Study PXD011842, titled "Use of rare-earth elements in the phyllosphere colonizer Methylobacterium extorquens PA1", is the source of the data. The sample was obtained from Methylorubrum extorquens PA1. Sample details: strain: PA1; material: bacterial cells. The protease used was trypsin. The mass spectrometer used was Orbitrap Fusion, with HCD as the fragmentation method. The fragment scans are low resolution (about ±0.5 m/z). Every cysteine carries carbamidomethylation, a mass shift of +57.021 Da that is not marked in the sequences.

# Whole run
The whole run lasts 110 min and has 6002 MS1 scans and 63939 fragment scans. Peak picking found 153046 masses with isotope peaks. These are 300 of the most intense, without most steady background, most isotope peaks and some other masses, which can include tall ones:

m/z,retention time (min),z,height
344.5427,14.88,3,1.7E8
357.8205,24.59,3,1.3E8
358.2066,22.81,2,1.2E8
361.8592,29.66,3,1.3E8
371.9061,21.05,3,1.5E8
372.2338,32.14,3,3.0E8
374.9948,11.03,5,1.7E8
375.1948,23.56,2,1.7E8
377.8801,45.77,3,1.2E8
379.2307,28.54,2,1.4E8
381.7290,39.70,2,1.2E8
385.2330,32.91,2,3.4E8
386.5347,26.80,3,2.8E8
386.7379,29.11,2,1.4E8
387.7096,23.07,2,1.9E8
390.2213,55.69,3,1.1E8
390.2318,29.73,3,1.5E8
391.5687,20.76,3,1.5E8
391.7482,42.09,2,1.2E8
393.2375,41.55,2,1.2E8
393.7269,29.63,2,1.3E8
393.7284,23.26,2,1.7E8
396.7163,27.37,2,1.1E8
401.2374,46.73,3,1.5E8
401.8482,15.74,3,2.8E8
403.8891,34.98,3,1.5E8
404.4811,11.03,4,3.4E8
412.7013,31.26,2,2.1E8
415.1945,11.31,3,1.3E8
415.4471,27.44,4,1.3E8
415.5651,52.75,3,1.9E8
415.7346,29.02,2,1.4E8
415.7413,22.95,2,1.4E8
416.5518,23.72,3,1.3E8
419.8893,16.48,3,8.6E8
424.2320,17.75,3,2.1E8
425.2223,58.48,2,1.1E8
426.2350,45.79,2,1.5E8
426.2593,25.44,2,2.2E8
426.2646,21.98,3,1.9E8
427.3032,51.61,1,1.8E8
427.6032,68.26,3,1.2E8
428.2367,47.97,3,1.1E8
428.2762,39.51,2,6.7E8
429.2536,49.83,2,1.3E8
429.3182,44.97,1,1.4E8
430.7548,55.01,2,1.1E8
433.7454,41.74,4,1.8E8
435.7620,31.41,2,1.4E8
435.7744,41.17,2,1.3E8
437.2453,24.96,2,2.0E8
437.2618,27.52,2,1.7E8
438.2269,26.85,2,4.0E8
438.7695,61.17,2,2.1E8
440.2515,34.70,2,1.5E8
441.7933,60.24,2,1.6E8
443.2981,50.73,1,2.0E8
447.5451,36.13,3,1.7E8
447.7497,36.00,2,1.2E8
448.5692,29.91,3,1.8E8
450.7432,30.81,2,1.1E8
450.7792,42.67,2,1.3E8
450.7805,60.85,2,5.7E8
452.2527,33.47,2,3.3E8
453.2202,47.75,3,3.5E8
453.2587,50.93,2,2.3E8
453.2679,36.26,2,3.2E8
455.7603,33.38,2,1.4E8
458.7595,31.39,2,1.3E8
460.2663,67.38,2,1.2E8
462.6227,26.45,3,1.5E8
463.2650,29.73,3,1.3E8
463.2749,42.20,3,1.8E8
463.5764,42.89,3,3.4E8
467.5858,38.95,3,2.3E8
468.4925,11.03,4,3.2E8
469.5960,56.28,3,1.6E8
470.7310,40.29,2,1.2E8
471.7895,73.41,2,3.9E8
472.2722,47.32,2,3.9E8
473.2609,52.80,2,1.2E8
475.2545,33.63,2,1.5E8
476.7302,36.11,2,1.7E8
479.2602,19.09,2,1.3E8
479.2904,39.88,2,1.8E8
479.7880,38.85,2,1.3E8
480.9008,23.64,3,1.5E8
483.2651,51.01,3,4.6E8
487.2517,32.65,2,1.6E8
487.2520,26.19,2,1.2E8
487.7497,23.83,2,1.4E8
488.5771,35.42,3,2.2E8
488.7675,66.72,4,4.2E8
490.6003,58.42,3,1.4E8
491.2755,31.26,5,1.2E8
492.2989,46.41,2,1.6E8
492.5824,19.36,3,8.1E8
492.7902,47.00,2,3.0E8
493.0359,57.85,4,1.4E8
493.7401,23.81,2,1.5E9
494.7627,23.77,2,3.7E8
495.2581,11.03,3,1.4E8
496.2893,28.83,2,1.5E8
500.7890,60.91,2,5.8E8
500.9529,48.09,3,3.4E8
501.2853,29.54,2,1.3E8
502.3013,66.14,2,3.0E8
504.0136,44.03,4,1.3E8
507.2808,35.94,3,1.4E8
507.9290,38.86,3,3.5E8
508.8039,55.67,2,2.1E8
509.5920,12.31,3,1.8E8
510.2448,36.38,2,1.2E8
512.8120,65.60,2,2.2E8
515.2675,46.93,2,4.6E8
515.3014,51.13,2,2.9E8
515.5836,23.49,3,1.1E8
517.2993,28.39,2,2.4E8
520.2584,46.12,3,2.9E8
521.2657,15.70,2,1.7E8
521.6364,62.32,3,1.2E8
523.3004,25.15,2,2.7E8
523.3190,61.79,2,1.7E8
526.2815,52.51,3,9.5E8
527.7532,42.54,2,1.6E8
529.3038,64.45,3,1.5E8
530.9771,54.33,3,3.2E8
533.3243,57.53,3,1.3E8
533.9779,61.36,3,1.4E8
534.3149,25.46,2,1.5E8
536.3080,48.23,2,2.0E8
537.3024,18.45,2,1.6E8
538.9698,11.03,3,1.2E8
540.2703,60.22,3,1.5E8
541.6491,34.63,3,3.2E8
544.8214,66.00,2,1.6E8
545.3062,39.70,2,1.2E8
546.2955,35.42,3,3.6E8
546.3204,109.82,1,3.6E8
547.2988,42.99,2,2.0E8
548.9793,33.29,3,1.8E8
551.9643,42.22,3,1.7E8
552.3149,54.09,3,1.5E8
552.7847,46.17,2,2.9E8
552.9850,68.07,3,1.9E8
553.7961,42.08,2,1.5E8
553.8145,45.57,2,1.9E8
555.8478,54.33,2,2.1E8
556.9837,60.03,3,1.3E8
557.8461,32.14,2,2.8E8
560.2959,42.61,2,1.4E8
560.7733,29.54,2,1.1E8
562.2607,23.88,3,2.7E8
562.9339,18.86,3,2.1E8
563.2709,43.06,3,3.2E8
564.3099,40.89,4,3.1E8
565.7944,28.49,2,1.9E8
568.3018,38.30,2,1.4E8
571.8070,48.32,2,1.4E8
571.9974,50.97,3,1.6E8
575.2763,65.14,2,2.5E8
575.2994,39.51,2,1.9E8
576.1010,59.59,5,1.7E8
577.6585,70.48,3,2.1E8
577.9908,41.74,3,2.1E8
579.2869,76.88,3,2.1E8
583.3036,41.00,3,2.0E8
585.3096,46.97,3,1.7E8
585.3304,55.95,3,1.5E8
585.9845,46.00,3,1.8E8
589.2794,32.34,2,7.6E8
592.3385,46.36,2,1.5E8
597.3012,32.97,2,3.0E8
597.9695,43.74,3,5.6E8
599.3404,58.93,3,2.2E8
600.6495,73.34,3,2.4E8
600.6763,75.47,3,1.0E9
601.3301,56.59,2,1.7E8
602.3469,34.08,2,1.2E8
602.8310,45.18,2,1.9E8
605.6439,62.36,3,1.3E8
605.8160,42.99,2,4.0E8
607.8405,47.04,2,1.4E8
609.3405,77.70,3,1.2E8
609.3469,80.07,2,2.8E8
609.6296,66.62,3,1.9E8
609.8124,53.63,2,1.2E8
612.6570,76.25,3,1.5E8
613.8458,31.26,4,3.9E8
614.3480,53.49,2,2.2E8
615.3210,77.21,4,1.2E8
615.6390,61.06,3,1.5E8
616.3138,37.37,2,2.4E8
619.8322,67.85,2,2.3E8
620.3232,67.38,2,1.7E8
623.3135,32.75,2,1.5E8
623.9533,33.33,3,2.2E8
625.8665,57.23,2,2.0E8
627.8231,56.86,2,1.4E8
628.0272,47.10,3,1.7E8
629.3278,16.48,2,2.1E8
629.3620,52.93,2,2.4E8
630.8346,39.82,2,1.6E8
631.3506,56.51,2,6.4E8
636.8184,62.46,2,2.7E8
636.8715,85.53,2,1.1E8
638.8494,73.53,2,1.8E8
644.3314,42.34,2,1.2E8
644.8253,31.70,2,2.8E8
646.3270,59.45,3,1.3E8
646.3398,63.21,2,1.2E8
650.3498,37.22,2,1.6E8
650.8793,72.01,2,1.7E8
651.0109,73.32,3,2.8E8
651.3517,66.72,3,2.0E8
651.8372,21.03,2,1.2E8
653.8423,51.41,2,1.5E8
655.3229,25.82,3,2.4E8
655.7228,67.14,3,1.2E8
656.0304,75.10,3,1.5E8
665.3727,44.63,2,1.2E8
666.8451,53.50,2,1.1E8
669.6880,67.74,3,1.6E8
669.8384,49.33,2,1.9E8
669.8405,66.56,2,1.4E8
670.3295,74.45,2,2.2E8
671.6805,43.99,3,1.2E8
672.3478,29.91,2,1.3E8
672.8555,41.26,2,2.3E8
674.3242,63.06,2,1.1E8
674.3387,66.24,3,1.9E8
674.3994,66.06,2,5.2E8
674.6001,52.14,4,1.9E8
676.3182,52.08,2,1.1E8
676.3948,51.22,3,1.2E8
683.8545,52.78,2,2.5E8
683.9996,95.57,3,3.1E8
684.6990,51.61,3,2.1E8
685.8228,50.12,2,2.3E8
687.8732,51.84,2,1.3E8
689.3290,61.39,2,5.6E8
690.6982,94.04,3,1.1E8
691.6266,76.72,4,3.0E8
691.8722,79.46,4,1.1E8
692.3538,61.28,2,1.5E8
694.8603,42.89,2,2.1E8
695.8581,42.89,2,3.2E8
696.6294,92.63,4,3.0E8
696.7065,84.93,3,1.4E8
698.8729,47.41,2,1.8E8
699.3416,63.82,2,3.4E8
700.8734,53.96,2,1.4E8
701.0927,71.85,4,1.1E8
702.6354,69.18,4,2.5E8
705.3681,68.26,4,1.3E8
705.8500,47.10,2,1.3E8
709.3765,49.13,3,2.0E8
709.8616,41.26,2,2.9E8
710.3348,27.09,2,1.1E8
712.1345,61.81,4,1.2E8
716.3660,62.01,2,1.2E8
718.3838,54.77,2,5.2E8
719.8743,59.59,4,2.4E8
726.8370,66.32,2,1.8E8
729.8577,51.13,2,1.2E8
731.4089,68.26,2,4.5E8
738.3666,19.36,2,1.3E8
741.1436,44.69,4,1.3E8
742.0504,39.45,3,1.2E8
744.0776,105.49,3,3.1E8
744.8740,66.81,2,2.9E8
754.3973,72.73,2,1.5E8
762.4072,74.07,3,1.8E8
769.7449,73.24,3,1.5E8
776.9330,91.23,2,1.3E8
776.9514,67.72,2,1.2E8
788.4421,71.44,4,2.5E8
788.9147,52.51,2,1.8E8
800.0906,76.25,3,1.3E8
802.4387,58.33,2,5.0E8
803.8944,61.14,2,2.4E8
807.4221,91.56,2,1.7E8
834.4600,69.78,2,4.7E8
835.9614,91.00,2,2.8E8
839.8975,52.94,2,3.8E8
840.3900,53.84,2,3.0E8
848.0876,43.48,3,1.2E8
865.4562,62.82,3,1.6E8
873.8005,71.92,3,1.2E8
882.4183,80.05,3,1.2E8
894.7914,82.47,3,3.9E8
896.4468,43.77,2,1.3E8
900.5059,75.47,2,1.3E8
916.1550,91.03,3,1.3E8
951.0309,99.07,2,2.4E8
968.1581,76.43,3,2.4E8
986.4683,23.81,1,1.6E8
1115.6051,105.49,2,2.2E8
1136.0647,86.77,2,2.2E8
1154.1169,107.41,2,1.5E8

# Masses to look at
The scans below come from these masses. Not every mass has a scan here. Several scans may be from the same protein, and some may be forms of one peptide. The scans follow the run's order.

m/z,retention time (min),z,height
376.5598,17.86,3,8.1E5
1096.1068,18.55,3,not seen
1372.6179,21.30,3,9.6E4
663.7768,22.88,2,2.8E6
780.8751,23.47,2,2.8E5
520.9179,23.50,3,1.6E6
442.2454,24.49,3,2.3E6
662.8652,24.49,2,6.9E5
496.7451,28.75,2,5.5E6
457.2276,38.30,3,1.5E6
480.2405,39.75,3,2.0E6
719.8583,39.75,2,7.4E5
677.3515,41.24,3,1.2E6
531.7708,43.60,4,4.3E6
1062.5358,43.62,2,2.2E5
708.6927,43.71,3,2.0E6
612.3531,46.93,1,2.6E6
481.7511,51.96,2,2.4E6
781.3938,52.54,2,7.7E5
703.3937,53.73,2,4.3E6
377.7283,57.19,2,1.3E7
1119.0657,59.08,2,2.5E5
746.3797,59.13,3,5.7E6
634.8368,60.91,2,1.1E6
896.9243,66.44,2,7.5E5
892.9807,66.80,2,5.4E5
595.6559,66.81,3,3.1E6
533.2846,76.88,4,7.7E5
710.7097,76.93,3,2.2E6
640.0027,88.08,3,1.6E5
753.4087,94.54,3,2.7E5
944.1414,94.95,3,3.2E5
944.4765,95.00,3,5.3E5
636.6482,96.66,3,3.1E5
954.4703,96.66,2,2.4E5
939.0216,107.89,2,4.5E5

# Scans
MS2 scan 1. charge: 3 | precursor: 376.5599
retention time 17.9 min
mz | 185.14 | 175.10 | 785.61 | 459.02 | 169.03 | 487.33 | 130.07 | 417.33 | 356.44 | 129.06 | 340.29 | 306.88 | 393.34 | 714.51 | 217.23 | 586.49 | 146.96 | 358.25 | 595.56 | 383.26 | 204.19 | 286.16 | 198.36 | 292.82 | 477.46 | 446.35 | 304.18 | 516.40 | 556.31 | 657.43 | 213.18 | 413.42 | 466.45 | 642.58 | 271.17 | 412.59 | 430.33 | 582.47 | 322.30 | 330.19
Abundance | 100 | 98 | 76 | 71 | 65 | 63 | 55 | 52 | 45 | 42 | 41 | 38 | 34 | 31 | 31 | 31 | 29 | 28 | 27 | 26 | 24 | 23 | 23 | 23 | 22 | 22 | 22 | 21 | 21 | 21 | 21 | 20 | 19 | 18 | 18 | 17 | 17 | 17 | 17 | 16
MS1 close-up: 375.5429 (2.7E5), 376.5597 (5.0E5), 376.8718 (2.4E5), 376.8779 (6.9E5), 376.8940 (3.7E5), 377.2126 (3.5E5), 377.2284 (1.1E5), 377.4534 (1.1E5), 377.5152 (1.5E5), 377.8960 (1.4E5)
Putative IDs:
1. RRGIEVIER 0.99
Identified fragments: 175.10 [y1]; 304.18 [y2]; 417.33 [y3]; 516.40 [y4]; 306.88 [b5 2+]; 356.44 [b6 2+]; 412.59 [b7 2+]; 286.16 [y2-H2O]; 129.06 [a1]; 477.46 [b8 2+ or y8-H2O 2+]

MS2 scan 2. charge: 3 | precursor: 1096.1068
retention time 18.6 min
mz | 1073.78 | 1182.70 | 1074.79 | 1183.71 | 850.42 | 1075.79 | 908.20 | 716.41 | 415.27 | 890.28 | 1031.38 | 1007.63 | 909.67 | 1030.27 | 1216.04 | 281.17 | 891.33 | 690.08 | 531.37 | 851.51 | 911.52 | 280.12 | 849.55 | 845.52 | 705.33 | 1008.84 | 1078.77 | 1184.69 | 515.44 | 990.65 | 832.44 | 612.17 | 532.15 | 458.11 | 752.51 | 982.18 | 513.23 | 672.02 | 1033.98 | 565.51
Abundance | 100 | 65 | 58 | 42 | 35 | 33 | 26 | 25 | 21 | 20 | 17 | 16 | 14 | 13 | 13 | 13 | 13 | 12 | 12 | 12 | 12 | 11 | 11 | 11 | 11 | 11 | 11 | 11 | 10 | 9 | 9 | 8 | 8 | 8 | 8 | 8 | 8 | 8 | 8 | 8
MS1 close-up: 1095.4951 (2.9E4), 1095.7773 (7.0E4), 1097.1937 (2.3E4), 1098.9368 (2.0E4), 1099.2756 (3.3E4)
Putative IDs: no reliable match

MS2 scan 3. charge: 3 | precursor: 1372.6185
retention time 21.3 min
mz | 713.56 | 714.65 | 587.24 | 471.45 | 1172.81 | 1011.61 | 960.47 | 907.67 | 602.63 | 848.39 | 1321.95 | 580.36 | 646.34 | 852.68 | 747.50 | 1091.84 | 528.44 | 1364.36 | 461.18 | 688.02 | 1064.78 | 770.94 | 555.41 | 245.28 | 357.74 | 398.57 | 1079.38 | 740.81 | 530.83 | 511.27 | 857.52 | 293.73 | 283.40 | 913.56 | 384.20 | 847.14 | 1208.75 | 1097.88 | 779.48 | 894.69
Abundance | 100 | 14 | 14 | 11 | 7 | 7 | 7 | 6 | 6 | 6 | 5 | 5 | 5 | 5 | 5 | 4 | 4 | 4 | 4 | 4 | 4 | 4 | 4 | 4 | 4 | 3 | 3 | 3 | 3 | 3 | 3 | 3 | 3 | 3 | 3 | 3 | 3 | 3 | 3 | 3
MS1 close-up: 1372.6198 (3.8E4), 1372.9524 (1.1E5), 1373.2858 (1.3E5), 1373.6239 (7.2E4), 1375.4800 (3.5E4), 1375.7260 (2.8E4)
Putative IDs: not identified

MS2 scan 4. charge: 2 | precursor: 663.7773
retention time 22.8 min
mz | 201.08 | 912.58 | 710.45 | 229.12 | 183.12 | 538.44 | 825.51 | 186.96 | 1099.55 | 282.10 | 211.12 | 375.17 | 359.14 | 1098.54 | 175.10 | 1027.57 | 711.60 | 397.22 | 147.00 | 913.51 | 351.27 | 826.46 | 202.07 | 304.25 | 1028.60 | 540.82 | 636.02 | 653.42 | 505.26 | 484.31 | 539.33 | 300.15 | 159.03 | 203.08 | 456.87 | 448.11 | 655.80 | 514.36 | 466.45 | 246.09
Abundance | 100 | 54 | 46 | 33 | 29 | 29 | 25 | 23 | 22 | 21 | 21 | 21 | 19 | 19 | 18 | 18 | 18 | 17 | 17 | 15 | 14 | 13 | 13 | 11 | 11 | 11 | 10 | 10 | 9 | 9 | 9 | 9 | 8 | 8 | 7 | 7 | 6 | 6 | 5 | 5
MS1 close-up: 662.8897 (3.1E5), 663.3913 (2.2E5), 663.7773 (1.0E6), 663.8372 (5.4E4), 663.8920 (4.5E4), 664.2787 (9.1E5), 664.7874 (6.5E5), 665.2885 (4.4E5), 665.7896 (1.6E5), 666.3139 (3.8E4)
Putative IDs:
1. EVADSDGDYAER 0.99
Identified fragments: 175.10 [y1]; 304.25 [y2]; 375.17 [y3]; 538.44 [y4]; 653.42 [y5]; 710.45 [y6]; 825.51 [y7]; 912.58 [y8]; 456.87 [y8 2+]; 1027.57 [y9]; 514.36 [y9 2+]; 1098.54 [y10]; 229.12 [b2]; 300.15 [b3]; 211.12 [b2-H2O]; 282.10 [b3-H2O]; 397.22 [b4-H2O]; 484.31 [b5-H2O]; 201.08 [a2]; 539.33 [y4 isotope]; 711.60 [y6 isotope]; 826.46 [y7 isotope]; 913.51 [y8 isotope]; 1028.60 [y9 isotope]

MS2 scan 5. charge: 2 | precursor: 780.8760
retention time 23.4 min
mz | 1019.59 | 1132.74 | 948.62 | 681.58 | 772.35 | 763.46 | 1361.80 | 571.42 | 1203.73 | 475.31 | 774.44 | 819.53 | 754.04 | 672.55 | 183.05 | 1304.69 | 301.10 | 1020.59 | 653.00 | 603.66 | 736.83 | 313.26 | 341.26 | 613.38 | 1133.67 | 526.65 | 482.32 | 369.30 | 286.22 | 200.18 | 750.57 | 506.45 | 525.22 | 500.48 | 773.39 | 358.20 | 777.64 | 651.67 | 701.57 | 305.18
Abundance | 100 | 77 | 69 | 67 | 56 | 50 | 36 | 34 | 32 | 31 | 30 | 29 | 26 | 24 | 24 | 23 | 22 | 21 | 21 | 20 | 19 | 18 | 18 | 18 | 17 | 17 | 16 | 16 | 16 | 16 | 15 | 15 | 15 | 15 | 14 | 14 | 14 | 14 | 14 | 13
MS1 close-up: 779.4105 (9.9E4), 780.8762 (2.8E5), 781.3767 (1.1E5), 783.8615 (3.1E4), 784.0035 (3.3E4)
Putative IDs:
1. AQGTALAESEQHYR 0.99
Identified fragments: 475.31 [y3]; 819.53 [y6]; 948.62 [y7]; 1019.59 [y8]; 1132.74 [y9]; 1203.73 [y10]; 1304.69 [y11]; 653.00 [y11 2+]; 1361.80 [y12]; 681.58 [y12 2+]; 200.18 [b2]; 358.20 [b4]; 613.38 [b7]; 672.55 [y12-H2O 2+]; 183.05 [b2-NH3]; 341.26 [b4-NH3]; 525.22 [b6-NH3]; 603.66 [y4 or b12-H2O 2+]; 772.35 [prec-H2O 2+]; 1020.59 [y8 isotope]; 1133.67 [y9 isotope]

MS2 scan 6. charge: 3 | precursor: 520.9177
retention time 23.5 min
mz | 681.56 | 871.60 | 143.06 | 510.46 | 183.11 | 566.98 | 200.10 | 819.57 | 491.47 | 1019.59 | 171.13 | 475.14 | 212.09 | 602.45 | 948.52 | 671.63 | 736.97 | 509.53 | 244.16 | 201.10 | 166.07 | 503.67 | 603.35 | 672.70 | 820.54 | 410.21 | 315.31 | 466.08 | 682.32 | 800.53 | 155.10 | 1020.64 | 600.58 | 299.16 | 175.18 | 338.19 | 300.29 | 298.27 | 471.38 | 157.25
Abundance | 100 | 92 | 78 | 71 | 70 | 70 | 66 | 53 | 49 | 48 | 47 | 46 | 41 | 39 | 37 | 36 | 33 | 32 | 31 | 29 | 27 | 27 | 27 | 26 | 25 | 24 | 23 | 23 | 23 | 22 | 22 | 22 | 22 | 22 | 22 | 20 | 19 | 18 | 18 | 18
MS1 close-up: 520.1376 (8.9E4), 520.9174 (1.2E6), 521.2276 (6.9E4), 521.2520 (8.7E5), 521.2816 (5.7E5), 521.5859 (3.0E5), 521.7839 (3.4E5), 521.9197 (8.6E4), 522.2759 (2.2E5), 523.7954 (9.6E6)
Same neutral mass as scan 5, in a different charge state and at about the same time. Recurring here: that scan's b2, y6, y7, y8 and y12 2+.
Putative IDs:
1. AQGTALAESEQHYR 0.99
Identified fragments: 175.18 [y1]; 338.19 [y2]; 819.57 [y6]; 410.21 [y6 2+]; 948.52 [y7]; 1019.59 [y8]; 510.46 [y8 2+]; 566.98 [y9 2+]; 602.45 [y10 2+]; 681.56 [y12 2+]; 200.10 [b2]; 157.25 [y1-H2O]; 298.27 [b7-H2O 2+]; 475.14 [y3 or y7 2+]; 820.54 [y6 isotope]; 1020.64 [y8 isotope]

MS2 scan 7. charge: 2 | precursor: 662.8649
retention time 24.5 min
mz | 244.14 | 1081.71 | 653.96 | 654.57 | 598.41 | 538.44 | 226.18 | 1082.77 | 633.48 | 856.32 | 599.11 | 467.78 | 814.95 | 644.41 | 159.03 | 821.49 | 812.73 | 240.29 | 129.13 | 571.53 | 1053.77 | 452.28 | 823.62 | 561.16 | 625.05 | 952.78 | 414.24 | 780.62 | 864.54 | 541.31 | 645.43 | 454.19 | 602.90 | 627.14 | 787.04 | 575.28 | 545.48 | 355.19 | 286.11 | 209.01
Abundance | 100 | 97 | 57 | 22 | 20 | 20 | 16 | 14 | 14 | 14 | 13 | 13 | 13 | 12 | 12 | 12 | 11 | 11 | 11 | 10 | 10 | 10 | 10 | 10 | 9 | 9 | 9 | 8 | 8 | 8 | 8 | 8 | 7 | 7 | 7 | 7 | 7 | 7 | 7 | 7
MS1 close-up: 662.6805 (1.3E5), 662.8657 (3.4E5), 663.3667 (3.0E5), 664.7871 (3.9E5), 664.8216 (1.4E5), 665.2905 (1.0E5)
Putative IDs:
1. ERQPLGVTAEPK 0.99
Identified fragments: 244.14 [y2]; 545.48 [y5]; 644.41 [y6]; 598.41 [y11 2+]; 286.11 [b2]; 414.24 [b3]; 780.62 [b7]; 952.78 [b9]; 1081.71 [b10]; 541.31 [b10 2+]; 129.13 [y1-H2O]; 226.18 [y2-H2O]; 355.19 [y3-H2O]; 864.54 [b8-NH3]; 653.96 [prec-H2O 2+]; 1082.77 [b10 isotope]

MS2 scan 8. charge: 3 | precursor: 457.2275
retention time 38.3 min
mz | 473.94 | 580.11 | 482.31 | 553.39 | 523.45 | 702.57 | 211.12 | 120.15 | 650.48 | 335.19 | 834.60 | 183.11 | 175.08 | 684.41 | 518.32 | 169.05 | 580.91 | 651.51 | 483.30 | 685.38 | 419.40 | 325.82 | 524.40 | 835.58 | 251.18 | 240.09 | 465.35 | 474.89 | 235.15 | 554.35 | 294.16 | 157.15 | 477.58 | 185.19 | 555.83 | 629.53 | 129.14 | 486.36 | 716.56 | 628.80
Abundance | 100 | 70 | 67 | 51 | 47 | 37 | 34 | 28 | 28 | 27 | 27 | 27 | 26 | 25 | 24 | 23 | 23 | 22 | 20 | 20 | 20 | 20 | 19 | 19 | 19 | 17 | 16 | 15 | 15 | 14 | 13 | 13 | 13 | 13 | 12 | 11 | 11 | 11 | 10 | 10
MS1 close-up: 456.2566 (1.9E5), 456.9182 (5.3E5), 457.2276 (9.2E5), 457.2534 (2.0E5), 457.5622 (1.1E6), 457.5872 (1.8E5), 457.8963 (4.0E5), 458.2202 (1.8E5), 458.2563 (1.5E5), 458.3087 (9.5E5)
Putative IDs:
1. EGVLHPSPAFCR 0.99
Identified fragments: 175.08 [y1]; 335.19 [y2]; 482.31 [y3]; 553.39 [y4]; 650.48 [y5]; 325.82 [y5 2+]; 834.60 [y7]; 486.36 [y8 2+]; 157.15 [y1-H2O]; 465.35 [y3-NH3]; 518.32 [b10 2+ or b5-H2O]; 120.15 [F immonium]; 483.30 [y3 isotope]; 554.35 [y4 isotope]

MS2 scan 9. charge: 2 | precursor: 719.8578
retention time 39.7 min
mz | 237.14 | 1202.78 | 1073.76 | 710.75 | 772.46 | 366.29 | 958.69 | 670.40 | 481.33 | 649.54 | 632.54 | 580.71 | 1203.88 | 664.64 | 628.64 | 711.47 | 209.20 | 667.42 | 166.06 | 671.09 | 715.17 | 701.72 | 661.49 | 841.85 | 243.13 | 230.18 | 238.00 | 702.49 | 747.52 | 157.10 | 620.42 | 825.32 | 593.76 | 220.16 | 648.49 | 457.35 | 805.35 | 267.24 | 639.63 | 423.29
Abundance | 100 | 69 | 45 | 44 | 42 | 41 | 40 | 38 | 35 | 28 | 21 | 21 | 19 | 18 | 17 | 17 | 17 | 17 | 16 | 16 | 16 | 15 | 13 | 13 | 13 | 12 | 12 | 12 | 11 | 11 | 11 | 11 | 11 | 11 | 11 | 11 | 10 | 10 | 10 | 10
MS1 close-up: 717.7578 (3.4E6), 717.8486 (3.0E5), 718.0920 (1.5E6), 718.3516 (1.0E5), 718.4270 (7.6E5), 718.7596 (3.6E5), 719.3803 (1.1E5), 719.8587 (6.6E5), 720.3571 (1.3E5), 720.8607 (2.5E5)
Putative IDs:
1. VHEDWGSTPAAIR 0.99
Identified fragments: 628.64 [y6]; 772.46 [y8]; 958.69 [y9]; 1073.76 [y10]; 1202.78 [y11]; 670.40 [y12 2+]; 237.14 [b2]; 366.29 [b3]; 481.33 [b4]; 667.42 [b5]; 157.10 [y1-H2O]; 649.54 [b5-H2O]; 209.20 [a2]; 710.75 [prec-H2O 2+]; 1203.88 [y11 isotope]

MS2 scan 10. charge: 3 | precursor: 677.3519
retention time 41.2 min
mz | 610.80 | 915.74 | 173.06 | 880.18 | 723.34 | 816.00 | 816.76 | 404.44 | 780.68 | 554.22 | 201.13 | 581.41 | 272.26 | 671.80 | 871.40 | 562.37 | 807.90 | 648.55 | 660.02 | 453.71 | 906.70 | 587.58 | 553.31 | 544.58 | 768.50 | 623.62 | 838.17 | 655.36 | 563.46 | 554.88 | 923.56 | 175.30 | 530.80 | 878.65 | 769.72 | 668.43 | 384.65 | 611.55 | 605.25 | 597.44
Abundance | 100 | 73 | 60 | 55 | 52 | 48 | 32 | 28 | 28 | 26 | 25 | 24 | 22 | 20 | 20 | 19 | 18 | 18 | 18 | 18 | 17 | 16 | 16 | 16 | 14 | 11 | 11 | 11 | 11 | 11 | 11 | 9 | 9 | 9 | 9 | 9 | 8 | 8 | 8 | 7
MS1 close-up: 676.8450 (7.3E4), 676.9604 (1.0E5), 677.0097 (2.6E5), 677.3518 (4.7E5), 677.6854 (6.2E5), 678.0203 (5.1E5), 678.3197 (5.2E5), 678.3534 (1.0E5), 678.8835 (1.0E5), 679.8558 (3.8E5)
Putative IDs:
1. SLAQADHAENRVVTSIYR 0.90
Identified fragments: 175.30 [y1]; 554.22 [y9 2+]; 780.68 [y13 2+]; 816.00 [y14 2+]; 544.58 [y14 3+]; 880.18 [y15 2+]; 915.74 [y16 2+]; 610.80 [y16 3+]; 648.55 [y17 3+]; 201.13 [b2]; 272.26 [b3]; 923.56 [b9]; 597.44 [b11 2+]; 605.25 [y16-NH3 3+]; 838.17 [b16-H2O 2+]; 173.06 [a2]; 723.34 [b7 or y12 2+]

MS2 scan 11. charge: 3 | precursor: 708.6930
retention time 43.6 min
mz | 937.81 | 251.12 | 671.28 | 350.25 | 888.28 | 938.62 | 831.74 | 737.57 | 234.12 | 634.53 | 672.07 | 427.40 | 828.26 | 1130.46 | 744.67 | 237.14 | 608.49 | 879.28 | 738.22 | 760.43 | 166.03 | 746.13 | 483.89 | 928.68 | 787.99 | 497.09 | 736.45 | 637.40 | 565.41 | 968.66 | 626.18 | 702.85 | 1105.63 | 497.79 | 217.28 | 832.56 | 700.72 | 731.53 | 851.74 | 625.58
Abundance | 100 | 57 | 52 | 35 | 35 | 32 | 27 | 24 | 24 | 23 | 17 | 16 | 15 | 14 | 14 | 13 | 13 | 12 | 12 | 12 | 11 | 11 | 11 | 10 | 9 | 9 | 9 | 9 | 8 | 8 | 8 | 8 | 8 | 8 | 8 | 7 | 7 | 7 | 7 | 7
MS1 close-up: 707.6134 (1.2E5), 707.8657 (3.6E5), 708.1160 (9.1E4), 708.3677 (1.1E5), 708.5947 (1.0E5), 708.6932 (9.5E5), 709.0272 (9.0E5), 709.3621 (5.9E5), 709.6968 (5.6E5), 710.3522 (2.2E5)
Putative IDs:
1. IHVLSHGLHYGSSVFEGER 0.99
Identified fragments: 637.40 [y5]; 736.45 [y6]; 1130.46 [y10]; 634.53 [y11 2+]; 787.99 [y14 2+]; 831.74 [y15 2+]; 888.28 [y16 2+]; 937.81 [y17 2+]; 671.28 [y18 3+]; 251.12 [b2]; 350.25 [b3]; 497.79 [b9 2+]; 928.68 [y17-H2O 2+]; 744.67 [b14 2+ or b7]; 702.85 [prec-H2O 3+]

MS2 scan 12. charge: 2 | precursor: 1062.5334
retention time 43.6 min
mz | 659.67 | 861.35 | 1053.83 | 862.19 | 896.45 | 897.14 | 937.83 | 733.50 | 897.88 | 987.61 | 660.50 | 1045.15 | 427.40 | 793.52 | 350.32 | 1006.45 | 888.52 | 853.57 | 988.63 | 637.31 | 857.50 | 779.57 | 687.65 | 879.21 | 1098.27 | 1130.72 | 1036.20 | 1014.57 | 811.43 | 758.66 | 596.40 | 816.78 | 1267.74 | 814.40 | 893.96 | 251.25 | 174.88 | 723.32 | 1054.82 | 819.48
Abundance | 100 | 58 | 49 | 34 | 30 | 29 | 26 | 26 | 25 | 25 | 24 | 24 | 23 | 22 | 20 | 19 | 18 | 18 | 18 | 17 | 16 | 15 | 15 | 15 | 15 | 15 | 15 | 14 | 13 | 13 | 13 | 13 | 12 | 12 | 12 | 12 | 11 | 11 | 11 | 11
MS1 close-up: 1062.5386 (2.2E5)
Same neutral mass as scan 11, at another charge and at about the same time. The peaks in common include that scan's b2, b3, y5, y10 and y17 2+.
Putative IDs:
1. IHVLSHGLHYGSSVFEGER 0.90
Identified fragments: 637.31 [y5]; 1130.72 [y10]; 1267.74 [y11]; 937.83 [y17 2+]; 251.25 [b2]; 350.32 [b3]; 687.65 [b6]; 857.50 [b8]; 1053.83 [prec-H2O 2+]

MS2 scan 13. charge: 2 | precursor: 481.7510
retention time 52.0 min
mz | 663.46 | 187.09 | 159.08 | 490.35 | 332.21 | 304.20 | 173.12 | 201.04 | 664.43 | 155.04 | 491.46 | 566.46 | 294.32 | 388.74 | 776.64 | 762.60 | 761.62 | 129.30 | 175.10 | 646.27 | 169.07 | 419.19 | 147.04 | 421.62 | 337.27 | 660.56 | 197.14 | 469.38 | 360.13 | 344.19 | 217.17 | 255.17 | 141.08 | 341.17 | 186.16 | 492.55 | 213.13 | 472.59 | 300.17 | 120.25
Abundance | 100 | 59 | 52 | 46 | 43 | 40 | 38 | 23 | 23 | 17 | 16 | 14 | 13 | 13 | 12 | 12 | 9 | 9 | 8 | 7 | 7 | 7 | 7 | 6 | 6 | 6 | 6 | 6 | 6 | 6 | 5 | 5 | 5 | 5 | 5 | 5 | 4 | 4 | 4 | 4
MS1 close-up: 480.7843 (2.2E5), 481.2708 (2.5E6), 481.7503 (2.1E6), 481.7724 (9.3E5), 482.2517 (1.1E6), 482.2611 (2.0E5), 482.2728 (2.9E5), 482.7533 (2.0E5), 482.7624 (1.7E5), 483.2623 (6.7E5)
Putative IDs:
1. SVIPFDER 0.99
Identified fragments: 175.10 [y1]; 304.20 [y2]; 419.19 [y3]; 566.46 [y4]; 663.46 [y5]; 332.21 [y5 2+]; 388.74 [y6 2+]; 187.09 [b2]; 300.17 [b3]; 646.27 [y5-NH3]; 169.07 [b2-H2O]; 159.08 [a2]; 120.25 [F immonium]; 664.43 [y5 isotope]

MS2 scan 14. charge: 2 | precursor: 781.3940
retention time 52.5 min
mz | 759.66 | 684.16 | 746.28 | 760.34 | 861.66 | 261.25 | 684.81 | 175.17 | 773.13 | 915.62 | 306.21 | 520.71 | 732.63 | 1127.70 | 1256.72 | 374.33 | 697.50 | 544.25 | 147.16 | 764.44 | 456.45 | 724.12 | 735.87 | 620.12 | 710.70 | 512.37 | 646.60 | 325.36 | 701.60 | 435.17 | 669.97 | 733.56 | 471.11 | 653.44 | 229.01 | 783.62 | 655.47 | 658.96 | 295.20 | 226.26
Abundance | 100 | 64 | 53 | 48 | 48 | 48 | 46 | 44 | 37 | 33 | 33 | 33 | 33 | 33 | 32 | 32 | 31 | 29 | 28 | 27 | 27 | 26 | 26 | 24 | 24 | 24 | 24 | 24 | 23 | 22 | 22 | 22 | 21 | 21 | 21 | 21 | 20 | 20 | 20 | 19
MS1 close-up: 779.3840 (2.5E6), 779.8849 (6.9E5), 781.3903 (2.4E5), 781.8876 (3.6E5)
Putative IDs:
1. TASWVRPTLDEMR 0.90
Identified fragments: 175.17 [y1]; 306.21 [y2]; 435.17 [y3]; 764.44 [y6]; 861.66 [y7]; 1127.70 [b10]; 1256.72 [b11]

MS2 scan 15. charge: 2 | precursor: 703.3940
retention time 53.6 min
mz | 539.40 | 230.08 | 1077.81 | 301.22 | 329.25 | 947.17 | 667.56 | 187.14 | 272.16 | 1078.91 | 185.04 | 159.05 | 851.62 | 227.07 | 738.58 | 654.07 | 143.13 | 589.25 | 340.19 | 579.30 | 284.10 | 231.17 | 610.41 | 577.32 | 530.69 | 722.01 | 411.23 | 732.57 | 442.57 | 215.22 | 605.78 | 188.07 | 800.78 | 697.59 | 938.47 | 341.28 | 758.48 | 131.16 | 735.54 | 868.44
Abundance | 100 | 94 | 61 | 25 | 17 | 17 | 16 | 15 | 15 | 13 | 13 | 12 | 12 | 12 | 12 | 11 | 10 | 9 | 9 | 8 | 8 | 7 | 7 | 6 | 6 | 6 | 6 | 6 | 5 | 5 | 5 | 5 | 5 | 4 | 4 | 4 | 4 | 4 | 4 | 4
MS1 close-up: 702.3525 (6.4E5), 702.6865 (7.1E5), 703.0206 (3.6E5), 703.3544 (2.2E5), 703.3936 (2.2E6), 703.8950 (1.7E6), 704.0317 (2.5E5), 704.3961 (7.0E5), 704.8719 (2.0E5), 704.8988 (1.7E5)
Putative IDs:
1. SAAVPELAQPVAPR 0.99
Identified fragments: 272.16 [y2]; 442.57 [y4]; 539.40 [y5]; 667.56 [y6]; 738.58 [y7]; 851.62 [y8]; 1077.81 [y10]; 589.25 [y11 2+]; 159.05 [b2]; 230.08 [b3]; 329.25 [b4]; 131.16 [a2]; 301.22 [a4]; 1078.91 [y10 isotope]

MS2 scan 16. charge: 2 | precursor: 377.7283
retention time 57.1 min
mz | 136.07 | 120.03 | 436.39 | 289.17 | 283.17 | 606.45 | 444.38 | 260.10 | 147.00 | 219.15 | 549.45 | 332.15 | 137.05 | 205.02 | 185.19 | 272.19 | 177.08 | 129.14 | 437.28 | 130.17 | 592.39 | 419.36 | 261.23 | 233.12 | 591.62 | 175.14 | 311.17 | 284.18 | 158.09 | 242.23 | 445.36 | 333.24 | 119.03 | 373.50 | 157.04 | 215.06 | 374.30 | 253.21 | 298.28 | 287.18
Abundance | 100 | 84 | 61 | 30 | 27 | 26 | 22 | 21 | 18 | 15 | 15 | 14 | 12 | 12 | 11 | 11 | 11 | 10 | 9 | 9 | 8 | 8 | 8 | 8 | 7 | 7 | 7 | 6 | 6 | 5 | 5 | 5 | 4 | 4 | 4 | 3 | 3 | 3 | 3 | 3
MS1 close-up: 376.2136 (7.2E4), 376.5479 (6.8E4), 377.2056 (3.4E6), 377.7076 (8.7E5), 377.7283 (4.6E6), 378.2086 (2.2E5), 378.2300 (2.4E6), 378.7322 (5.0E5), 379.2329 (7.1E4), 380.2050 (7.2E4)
Putative IDs: unknown

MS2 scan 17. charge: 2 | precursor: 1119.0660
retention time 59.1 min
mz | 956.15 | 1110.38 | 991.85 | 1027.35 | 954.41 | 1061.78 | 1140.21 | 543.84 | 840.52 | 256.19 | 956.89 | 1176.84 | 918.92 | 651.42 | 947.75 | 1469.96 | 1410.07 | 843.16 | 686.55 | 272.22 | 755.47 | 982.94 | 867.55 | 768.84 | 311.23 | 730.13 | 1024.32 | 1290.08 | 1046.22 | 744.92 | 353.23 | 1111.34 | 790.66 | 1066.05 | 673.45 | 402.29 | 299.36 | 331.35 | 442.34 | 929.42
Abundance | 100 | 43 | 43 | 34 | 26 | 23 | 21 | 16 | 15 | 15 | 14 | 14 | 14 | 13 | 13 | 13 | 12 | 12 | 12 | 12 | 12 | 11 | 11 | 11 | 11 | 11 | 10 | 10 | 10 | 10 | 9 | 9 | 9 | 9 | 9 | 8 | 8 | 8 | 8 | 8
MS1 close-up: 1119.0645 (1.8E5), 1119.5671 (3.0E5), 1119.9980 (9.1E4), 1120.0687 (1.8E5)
Putative IDs:
1. LAAAPEQSGHVDLMDAQTALAK 0.99
Identified fragments: 331.35 [y3]; 1176.84 [y11]; 1469.96 [y14]; 843.16 [y16 2+]; 956.15 [y18 2+]; 991.85 [y19 2+]; 1027.35 [y20 2+]; 954.41 [b19 2+]; 1046.22 [b21 2+]; 299.36 [a4]; 1061.78 [y10 or b11]; 1110.38 [prec-H2O 2+]

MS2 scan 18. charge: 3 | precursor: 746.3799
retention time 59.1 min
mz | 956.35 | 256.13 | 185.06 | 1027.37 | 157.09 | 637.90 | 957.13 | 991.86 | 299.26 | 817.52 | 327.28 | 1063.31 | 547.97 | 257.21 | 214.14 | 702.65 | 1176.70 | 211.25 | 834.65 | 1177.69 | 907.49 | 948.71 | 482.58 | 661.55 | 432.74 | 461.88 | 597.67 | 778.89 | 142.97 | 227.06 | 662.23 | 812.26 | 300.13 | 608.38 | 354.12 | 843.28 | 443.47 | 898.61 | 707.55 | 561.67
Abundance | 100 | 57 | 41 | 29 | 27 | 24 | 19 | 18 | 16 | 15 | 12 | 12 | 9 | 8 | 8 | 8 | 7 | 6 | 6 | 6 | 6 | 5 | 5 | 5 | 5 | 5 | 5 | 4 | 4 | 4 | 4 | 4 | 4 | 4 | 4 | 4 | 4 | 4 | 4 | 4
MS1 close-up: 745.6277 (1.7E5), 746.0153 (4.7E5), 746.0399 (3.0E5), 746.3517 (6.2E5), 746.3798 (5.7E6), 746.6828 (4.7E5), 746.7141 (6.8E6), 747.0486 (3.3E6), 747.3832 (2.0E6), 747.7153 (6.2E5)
The same neutral mass as scan 17, at another charge and at about the same time. The peaks in common include that scan's y16 2+, y18 2+, y19 2+ and y20 2+.
Putative IDs:
1. LAAAPEQSGHVDLMDAQTALAK 0.99
Identified fragments: 817.52 [y8]; 948.71 [y9]; 778.89 [y15 2+]; 843.28 [y16 2+]; 907.49 [y17 2+]; 956.35 [y18 2+]; 637.90 [y18 3+]; 991.86 [y19 2+]; 661.55 [y19 3+]; 1027.37 [y20 2+]; 185.06 [b2]; 256.13 [b3]; 327.28 [b4]; 898.61 [y17-H2O 2+]; 157.09 [a2]; 299.26 [a4]

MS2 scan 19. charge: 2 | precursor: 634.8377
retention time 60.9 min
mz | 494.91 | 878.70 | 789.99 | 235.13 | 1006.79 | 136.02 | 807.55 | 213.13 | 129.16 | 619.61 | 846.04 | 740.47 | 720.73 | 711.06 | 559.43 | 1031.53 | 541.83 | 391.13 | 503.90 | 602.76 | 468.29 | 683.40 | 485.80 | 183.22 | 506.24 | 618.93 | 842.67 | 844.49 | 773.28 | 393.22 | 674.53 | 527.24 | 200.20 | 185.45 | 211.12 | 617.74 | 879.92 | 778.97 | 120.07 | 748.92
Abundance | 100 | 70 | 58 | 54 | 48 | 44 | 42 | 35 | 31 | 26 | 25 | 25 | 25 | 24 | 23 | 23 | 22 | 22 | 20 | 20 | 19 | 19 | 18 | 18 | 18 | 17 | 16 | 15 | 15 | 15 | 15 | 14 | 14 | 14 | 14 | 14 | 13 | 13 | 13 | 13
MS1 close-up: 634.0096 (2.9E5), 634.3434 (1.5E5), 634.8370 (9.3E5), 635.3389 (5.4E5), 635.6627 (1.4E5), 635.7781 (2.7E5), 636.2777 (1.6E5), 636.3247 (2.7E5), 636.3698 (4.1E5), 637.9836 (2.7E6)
Putative IDs:
1. YVQASTILSMR 0.99
Identified fragments: 393.22 [y3]; 506.24 [y4]; 619.61 [y5]; 720.73 [y6]; 807.55 [y7]; 878.70 [y8]; 1006.79 [y9]; 503.90 [y9 2+]; 235.13 [a2]

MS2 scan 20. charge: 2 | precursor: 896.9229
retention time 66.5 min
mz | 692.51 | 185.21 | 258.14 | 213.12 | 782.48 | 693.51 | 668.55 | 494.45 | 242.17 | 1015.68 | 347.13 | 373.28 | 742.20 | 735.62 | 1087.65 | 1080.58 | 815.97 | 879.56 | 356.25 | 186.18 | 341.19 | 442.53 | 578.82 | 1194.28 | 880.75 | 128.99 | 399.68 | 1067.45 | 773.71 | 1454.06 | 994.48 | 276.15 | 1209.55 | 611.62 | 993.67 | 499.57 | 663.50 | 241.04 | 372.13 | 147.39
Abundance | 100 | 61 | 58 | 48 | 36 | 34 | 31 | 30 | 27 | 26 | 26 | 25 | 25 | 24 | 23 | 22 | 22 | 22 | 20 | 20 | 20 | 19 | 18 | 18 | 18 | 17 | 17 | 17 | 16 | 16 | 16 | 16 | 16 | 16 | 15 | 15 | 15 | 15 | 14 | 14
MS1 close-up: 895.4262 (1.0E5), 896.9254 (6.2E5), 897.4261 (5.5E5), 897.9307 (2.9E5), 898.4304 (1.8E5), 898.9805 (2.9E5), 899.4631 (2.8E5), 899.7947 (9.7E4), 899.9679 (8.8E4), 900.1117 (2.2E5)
Putative IDs:
1. VIQEDGASDWPTFAEK 0.99
Identified fragments: 147.39 [y1]; 276.15 [y2]; 347.13 [y3]; 494.45 [y4]; 692.51 [y6]; 993.67 [y8]; 1080.58 [y9]; 213.12 [b2]; 341.19 [b3]; 128.99 [y1-H2O]; 258.14 [y2-H2O]; 782.48 [b8-H2O]; 185.21 [a2]; 693.51 [y6 isotope]

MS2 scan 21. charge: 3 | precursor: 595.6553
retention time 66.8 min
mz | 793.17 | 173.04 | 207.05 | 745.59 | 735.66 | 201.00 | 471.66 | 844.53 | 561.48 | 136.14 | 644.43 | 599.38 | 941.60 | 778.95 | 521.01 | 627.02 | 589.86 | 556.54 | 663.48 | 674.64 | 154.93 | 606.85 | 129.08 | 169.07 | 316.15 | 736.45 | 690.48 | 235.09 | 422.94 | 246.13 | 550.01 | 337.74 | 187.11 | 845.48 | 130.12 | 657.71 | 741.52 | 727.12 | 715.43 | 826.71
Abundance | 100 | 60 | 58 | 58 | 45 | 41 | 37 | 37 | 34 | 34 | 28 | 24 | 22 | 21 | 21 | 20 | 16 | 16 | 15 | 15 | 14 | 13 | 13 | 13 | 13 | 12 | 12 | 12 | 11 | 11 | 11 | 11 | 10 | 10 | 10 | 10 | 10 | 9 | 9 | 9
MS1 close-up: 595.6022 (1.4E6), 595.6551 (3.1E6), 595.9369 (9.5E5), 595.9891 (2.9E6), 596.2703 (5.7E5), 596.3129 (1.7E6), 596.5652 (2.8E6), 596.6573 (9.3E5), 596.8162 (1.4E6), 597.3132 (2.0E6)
Putative IDs:
1. AEDGSRVEPVALPFAVK 0.99
Identified fragments: 246.13 [y2]; 561.48 [y5]; 674.64 [y6]; 337.74 [y6 2+]; 745.59 [y7]; 663.48 [y12 2+]; 735.66 [y14 2+]; 793.17 [y15 2+]; 201.00 [b2]; 316.15 [b3]; 715.43 [b7]; 521.01 [b10 2+]; 556.54 [b11 2+]; 599.38 [b6-NH3]; 173.04 [a2]; 422.94 [b8 2+ or y8 2+]; 471.66 [y9 2+ or b9 2+]; 844.53 [b8 or y8]; 941.60 [b9 or y9]; 589.86 [prec-H2O 3+]

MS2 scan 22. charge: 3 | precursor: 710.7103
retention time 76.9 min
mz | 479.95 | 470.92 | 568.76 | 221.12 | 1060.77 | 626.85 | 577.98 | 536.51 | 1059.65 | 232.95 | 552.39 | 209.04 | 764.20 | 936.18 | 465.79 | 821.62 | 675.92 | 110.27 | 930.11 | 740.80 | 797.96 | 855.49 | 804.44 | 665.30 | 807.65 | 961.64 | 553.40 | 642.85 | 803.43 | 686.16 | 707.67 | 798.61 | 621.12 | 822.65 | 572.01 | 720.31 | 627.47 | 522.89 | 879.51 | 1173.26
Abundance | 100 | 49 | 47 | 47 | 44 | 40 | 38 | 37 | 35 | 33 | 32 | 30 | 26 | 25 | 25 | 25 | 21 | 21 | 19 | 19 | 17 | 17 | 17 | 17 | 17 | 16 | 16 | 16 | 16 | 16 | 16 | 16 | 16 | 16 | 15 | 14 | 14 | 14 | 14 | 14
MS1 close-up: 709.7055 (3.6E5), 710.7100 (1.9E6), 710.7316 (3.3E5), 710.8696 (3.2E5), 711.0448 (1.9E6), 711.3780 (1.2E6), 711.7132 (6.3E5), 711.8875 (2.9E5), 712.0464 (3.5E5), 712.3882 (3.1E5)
Putative IDs:
1. HATIEPATHLPLAQLHFFS 0.90
Identified fragments: 1059.65 [y9]; 961.64 [y17 2+]; 665.30 [y18 3+]; 209.04 [b2]; 552.39 [b5]; 720.31 [b7]; 821.62 [b8]; 479.95 [b9 2+]; 536.51 [b10 2+]; 626.85 [b17 3+]; 675.92 [b18 3+]; 803.43 [b8-H2O]; 470.92 [b9-H2O 2+ or y12 3+]; 577.98 [b16 3+ or y10-H2O 2+]; 110.27 [H immonium]; 822.65 [b8 isotope]

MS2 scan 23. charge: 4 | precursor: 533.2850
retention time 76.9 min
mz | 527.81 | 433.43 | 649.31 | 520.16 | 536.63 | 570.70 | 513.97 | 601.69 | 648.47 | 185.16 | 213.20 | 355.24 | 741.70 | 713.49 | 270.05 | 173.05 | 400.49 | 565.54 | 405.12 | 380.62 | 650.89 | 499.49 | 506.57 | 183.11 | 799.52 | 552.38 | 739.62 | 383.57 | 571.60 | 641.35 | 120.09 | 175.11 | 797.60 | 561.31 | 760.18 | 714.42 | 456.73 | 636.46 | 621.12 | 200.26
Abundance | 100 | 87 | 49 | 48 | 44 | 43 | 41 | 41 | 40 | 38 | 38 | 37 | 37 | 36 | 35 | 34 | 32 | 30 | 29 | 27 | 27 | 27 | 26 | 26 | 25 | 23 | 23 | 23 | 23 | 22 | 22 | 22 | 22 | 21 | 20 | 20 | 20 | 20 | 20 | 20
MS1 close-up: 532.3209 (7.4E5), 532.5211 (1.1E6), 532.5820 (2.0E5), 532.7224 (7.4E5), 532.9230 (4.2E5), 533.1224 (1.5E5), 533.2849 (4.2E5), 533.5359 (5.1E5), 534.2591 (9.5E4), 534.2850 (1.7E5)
Putative IDs:
1. HATIEPATHLPLAQLHFFS 0.90
Identified fragments: 400.49 [y3]; 741.70 [y13 2+]; 552.38 [b5]; 649.31 [b6]; 536.63 [b10 2+]; 797.60 [b15 2+]; 405.12 [b4-H2O]; 641.35 [b12 2+ or y17 3+]; 120.09 [F immonium]

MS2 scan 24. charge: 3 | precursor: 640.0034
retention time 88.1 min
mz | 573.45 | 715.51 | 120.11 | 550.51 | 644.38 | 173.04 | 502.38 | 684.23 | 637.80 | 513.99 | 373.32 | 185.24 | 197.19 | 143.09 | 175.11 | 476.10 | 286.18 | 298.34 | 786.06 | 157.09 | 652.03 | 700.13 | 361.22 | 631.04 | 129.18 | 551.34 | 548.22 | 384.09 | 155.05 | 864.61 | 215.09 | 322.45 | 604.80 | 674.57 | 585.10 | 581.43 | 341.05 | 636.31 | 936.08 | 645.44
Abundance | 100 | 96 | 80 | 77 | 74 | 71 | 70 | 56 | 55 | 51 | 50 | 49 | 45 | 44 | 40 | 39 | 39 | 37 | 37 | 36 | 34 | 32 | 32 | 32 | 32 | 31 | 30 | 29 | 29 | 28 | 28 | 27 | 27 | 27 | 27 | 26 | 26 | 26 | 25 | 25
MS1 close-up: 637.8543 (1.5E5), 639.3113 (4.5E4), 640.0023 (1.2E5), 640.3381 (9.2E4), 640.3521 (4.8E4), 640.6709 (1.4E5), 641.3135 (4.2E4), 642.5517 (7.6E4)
Putative IDs:
1. TTLIGAEAIEGFAAAETPR 0.90
Identified fragments: 175.11 [y1]; 373.32 [y3]; 502.38 [y4]; 573.45 [y5]; 644.38 [y6]; 715.51 [y7]; 581.43 [y11 2+]; 637.80 [b13 2+]; 700.13 [b15-H2O 2+]; 120.11 [F immonium]; 645.44 [y6 isotope]

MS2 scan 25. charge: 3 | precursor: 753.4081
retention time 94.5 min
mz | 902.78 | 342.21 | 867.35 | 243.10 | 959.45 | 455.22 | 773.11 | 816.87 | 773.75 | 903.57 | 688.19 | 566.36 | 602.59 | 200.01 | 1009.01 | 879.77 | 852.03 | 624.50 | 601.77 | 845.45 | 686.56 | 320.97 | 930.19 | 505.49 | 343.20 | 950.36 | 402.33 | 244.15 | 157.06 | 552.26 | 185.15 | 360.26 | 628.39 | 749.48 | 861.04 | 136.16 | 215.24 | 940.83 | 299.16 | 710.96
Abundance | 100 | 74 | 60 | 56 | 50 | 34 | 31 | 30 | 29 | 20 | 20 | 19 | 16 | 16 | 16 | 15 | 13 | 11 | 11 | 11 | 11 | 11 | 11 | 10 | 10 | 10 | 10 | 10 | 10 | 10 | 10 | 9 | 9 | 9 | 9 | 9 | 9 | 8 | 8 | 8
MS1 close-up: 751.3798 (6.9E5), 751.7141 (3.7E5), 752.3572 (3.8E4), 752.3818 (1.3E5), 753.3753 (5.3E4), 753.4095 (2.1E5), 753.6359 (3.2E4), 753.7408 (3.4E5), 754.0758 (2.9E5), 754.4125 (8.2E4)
Putative IDs:
1. (+43.01)-AQVLATSGLQDAYLRPVAWR 0.40
Identified fragments: 628.39 [y5]; 566.36 [y9 2+]; 688.19 [y11 2+]; 773.11 [y13 2+]; 816.87 [y14 2+]; 867.35 [y15 2+]; 902.78 [y16 2+]; 959.45 [y17 2+]; 1009.01 [y18 2+]; 243.10 [b2]; 342.21 [b3]; 455.22 [b4]; 157.06 [y1-H2O]; 215.24 [a2]; 136.16 [Y immonium]

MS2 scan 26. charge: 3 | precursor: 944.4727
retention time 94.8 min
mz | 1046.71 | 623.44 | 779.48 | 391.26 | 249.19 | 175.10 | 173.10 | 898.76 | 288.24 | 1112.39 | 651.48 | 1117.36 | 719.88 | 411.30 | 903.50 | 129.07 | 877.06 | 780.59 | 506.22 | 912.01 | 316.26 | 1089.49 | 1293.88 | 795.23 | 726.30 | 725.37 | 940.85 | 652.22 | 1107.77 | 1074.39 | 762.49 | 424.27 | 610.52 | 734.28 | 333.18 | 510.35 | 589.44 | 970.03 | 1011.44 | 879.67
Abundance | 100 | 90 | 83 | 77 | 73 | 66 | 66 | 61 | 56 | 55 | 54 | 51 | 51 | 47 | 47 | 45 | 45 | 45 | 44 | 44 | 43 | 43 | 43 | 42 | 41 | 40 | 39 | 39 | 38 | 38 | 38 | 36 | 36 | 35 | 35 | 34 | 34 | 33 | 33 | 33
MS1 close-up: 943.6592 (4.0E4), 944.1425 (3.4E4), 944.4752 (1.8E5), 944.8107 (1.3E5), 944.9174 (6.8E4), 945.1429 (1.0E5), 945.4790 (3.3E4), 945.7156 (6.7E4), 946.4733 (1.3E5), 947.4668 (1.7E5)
Putative IDs:
1. LYNFAMSLTKNPSAADDLVQ(+0.98)DTFLR 0.85
Identified fragments: 175.10 [y1]; 288.24 [y2]; 651.48 [y5]; 879.67 [y7]; 1107.77 [y9]; 1293.88 [y11]; 726.30 [y13 2+]; 1046.71 [y19 2+]; 1112.39 [y20 2+]; 391.26 [b3]; 734.28 [b13 2+]; 249.19 [a2]

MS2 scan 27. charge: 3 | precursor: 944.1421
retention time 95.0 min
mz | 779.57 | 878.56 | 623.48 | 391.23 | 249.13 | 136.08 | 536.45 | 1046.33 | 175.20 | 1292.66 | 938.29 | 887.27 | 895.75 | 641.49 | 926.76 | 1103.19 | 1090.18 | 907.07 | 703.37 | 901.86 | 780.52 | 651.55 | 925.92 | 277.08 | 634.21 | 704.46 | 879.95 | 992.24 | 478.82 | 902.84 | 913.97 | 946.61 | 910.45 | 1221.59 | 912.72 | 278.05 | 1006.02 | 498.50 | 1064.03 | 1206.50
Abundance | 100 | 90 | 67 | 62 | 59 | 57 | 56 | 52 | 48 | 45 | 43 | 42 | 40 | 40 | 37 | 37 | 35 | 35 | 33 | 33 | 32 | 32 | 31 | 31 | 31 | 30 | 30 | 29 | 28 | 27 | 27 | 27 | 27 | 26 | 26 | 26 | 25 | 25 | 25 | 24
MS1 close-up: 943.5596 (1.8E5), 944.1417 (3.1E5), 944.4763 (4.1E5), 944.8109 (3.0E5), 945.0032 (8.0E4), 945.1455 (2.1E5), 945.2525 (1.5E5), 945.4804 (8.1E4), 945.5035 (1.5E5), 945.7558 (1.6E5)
Against scan 26, this peptide measures about 0.99 Da lighter. Shared peaks include scan 26's b3, y1, y5 and y19 2+.
Putative IDs:
1. LYNFAMSLTKNPSAADDLVQDTFLR 0.90
Identified fragments: 175.20 [y1]; 536.45 [y4]; 651.55 [y5]; 779.57 [y6]; 878.56 [y7]; 1221.59 [y10]; 1292.66 [y11]; 895.75 [y16 2+]; 1046.33 [y19 2+]; 277.08 [b2]; 391.23 [b3]; 249.13 [a2]; 938.29 [prec-H2O 3+]; 136.08 [Y immonium]; 780.52 [y6 isotope]

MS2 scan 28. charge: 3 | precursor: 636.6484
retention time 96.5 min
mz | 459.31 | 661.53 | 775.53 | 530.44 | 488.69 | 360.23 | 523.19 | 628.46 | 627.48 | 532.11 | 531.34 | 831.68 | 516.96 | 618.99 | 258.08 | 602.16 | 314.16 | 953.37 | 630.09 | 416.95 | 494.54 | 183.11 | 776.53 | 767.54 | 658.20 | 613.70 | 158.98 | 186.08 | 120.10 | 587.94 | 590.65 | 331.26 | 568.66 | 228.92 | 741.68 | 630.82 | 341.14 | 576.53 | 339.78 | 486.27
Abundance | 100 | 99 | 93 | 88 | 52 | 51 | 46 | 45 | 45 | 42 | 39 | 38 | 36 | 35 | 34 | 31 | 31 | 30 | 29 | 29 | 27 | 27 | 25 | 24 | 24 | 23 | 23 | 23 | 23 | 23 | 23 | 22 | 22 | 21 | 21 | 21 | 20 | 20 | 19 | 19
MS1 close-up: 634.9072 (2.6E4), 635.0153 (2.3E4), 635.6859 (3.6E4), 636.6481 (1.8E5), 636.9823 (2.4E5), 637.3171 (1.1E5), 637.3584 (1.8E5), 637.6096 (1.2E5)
Putative IDs:
1. ADASQFETALVNMAVNAR 0.90
Identified fragments: 360.23 [y3]; 459.31 [y4]; 530.44 [y5]; 661.53 [y6]; 331.26 [y6 2+]; 775.53 [y7]; 494.54 [y9 2+]; 258.08 [b3]; 630.82 [prec-H2O 3+]; 120.10 [F immonium]; 531.34 [y5 isotope]; 776.53 [y7 isotope]

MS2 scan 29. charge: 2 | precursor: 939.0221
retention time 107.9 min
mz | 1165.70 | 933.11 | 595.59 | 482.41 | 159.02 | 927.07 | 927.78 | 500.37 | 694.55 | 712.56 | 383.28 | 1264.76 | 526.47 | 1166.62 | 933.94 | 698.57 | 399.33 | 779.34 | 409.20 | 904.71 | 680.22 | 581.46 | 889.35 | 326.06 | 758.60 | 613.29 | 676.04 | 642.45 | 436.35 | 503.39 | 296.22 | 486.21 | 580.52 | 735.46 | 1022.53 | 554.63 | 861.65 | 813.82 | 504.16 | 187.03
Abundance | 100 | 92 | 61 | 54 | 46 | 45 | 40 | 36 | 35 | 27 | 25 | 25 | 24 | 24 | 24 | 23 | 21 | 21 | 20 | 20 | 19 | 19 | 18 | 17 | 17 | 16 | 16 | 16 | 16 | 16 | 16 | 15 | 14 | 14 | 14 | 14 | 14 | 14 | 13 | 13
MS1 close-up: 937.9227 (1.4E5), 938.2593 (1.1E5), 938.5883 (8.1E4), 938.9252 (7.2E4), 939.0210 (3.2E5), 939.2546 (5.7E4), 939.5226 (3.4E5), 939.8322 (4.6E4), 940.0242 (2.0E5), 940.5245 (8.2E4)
Putative IDs:
1. VLWTIVPADGLLYGFGR 0.90
Identified fragments: 436.35 [y4]; 1165.70 [y11]; 1264.76 [y12]; 399.33 [b3]; 500.37 [b4]; 712.56 [b6]; 581.46 [y5-H2O]; 482.41 [b4-H2O]; 595.59 [b5-H2O]; 694.55 [b6-H2O]; 159.02 [W immonium]; 1166.62 [y11 isotope]

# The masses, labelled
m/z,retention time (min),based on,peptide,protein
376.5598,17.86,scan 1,RRGIEVIER,ilvE
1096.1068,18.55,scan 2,no label,-
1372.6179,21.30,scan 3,no label,-
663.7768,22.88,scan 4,EVADSDGDYAER,RNA polymerase sigma factor (A0AAX3WHX2)
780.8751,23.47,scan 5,AQGTALAESEQHYR,histidine kinase (A0AAX3WCC5)
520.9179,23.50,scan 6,AQGTALAESEQHYR,histidine kinase (A0AAX3WCC5)
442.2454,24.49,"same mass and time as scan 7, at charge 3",ERQPLGVTAEPK,Uncharacterized protein (A0AAX3WCZ8)
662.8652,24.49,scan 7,ERQPLGVTAEPK,Uncharacterized protein (A0AAX3WCZ8)
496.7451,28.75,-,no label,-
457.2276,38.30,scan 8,EGVLHPSPAFCR,histidine kinase (A0AAX3WCC5)
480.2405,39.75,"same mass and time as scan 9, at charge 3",VHEDWGSTPAAIR,ureC
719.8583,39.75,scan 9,VHEDWGSTPAAIR,ureC
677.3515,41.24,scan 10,SLAQADHAENRVVTSIYR,Glycosyl transferase family 2 (A0A2N9AUK9)
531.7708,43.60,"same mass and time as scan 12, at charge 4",IHVLSHGLHYGSSVFEGER,ilvE
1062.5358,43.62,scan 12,IHVLSHGLHYGSSVFEGER,ilvE
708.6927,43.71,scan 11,IHVLSHGLHYGSSVFEGER,ilvE
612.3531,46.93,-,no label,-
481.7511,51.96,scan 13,SVIPFDER,ilvE
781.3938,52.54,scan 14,TASWVRPTLDEMR,Glycosyl transferase family 2 (A0A2N9AUK9)
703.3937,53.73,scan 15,SAAVPELAQPVAPR,Glycosyl transferase family 2 (A0A2N9AUK9)
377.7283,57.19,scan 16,no label,-
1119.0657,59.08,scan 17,LAAAPEQSGHVDLMDAQTALAK,RNA polymerase sigma factor (A0AAX3WHX2)
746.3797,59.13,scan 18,LAAAPEQSGHVDLMDAQTALAK,RNA polymerase sigma factor (A0AAX3WHX2)
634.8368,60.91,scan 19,YVQASTILSMR,Orf3 (P71515)
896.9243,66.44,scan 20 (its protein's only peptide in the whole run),VIQEDGASDWPTFAEK,urtA (rests on one peptide)
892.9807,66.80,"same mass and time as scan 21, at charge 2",AEDGSRVEPVALPFAVK,Uncharacterized protein (A0AAX3WCZ8)
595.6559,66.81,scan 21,AEDGSRVEPVALPFAVK,Uncharacterized protein (A0AAX3WCZ8)
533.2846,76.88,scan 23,HATIEPATHLPLAQLHFFS,ureC
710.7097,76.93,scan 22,HATIEPATHLPLAQLHFFS,ureC
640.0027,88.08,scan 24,TTLIGAEAIEGFAAAETPR,Uncharacterized protein (A0AAX3WCZ8)
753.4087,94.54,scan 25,(+43.01)-AQVLATSGLQDAYLRPVAWR (only a guess),"ilvE, if the peptide is right"
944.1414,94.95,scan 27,LYNFAMSLTKNPSAADDLVQDTFLR,RNA polymerase sigma factor (A0AAX3WHX2)
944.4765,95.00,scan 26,LYNFAMSLTKNPSAADDLVQ(+0.98)DTFLR,RNA polymerase sigma factor (A0AAX3WHX2)
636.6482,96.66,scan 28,ADASQFETALVNMAVNAR,histidine kinase (A0AAX3WCC5)
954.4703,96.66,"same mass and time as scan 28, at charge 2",ADASQFETALVNMAVNAR,histidine kinase (A0AAX3WCC5)
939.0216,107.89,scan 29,VLWTIVPADGLLYGFGR,histidine kinase (A0AAX3WCC5)

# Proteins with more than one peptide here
- Scans 1, 11, 12 and 13: 3 peptides of Branched-chain-amino-acid aminotransferase (ilvE, A0A1P8QTZ3, Methylorubrum extorquens). These scans cover residues 2-9, 27-45 and 230-238 of its 295 residues. Scan 25 may belong here too.
- Scans 4, 17, 18, 26 and 27: 3 peptides of RNA polymerase sigma factor (KEC54_27850, A0AAX3WHX2, Methylorubrum extorquens). These scans cover residues 83-107 and 143-176 of its 248 residues.
- Scans 5, 6, 8, 28 and 29: 4 peptides of histidine kinase (KEC54_22770, A0AAX3WCC5, Methylorubrum extorquens). These scans cover residues 49-60, 139-152, 373-389 and 516-533 of its 783 residues.
- Scans 7, 21 and 24: 3 peptides of Uncharacterized protein (KEC54_24055, A0AAX3WCZ8, Methylorubrum extorquens). These scans cover residues 22-38, 102-120 and 159-170 of its 380 residues.
- Scans 9, 22 and 23: 2 peptides of Urease subunit alpha (ureC, A0A2N9AVL5, Methylorubrum extorquens). These scans cover residues 223-235 and 554-572 of its 572 residues.
- Scans 10, 14 and 15: 3 peptides of Glycosyl transferase family 2 (TK0001_4407, A0A2N9AUK9, Methylorubrum extorquens). These scans cover residues 145-162, 235-247 and 268-281 of its 314 residues.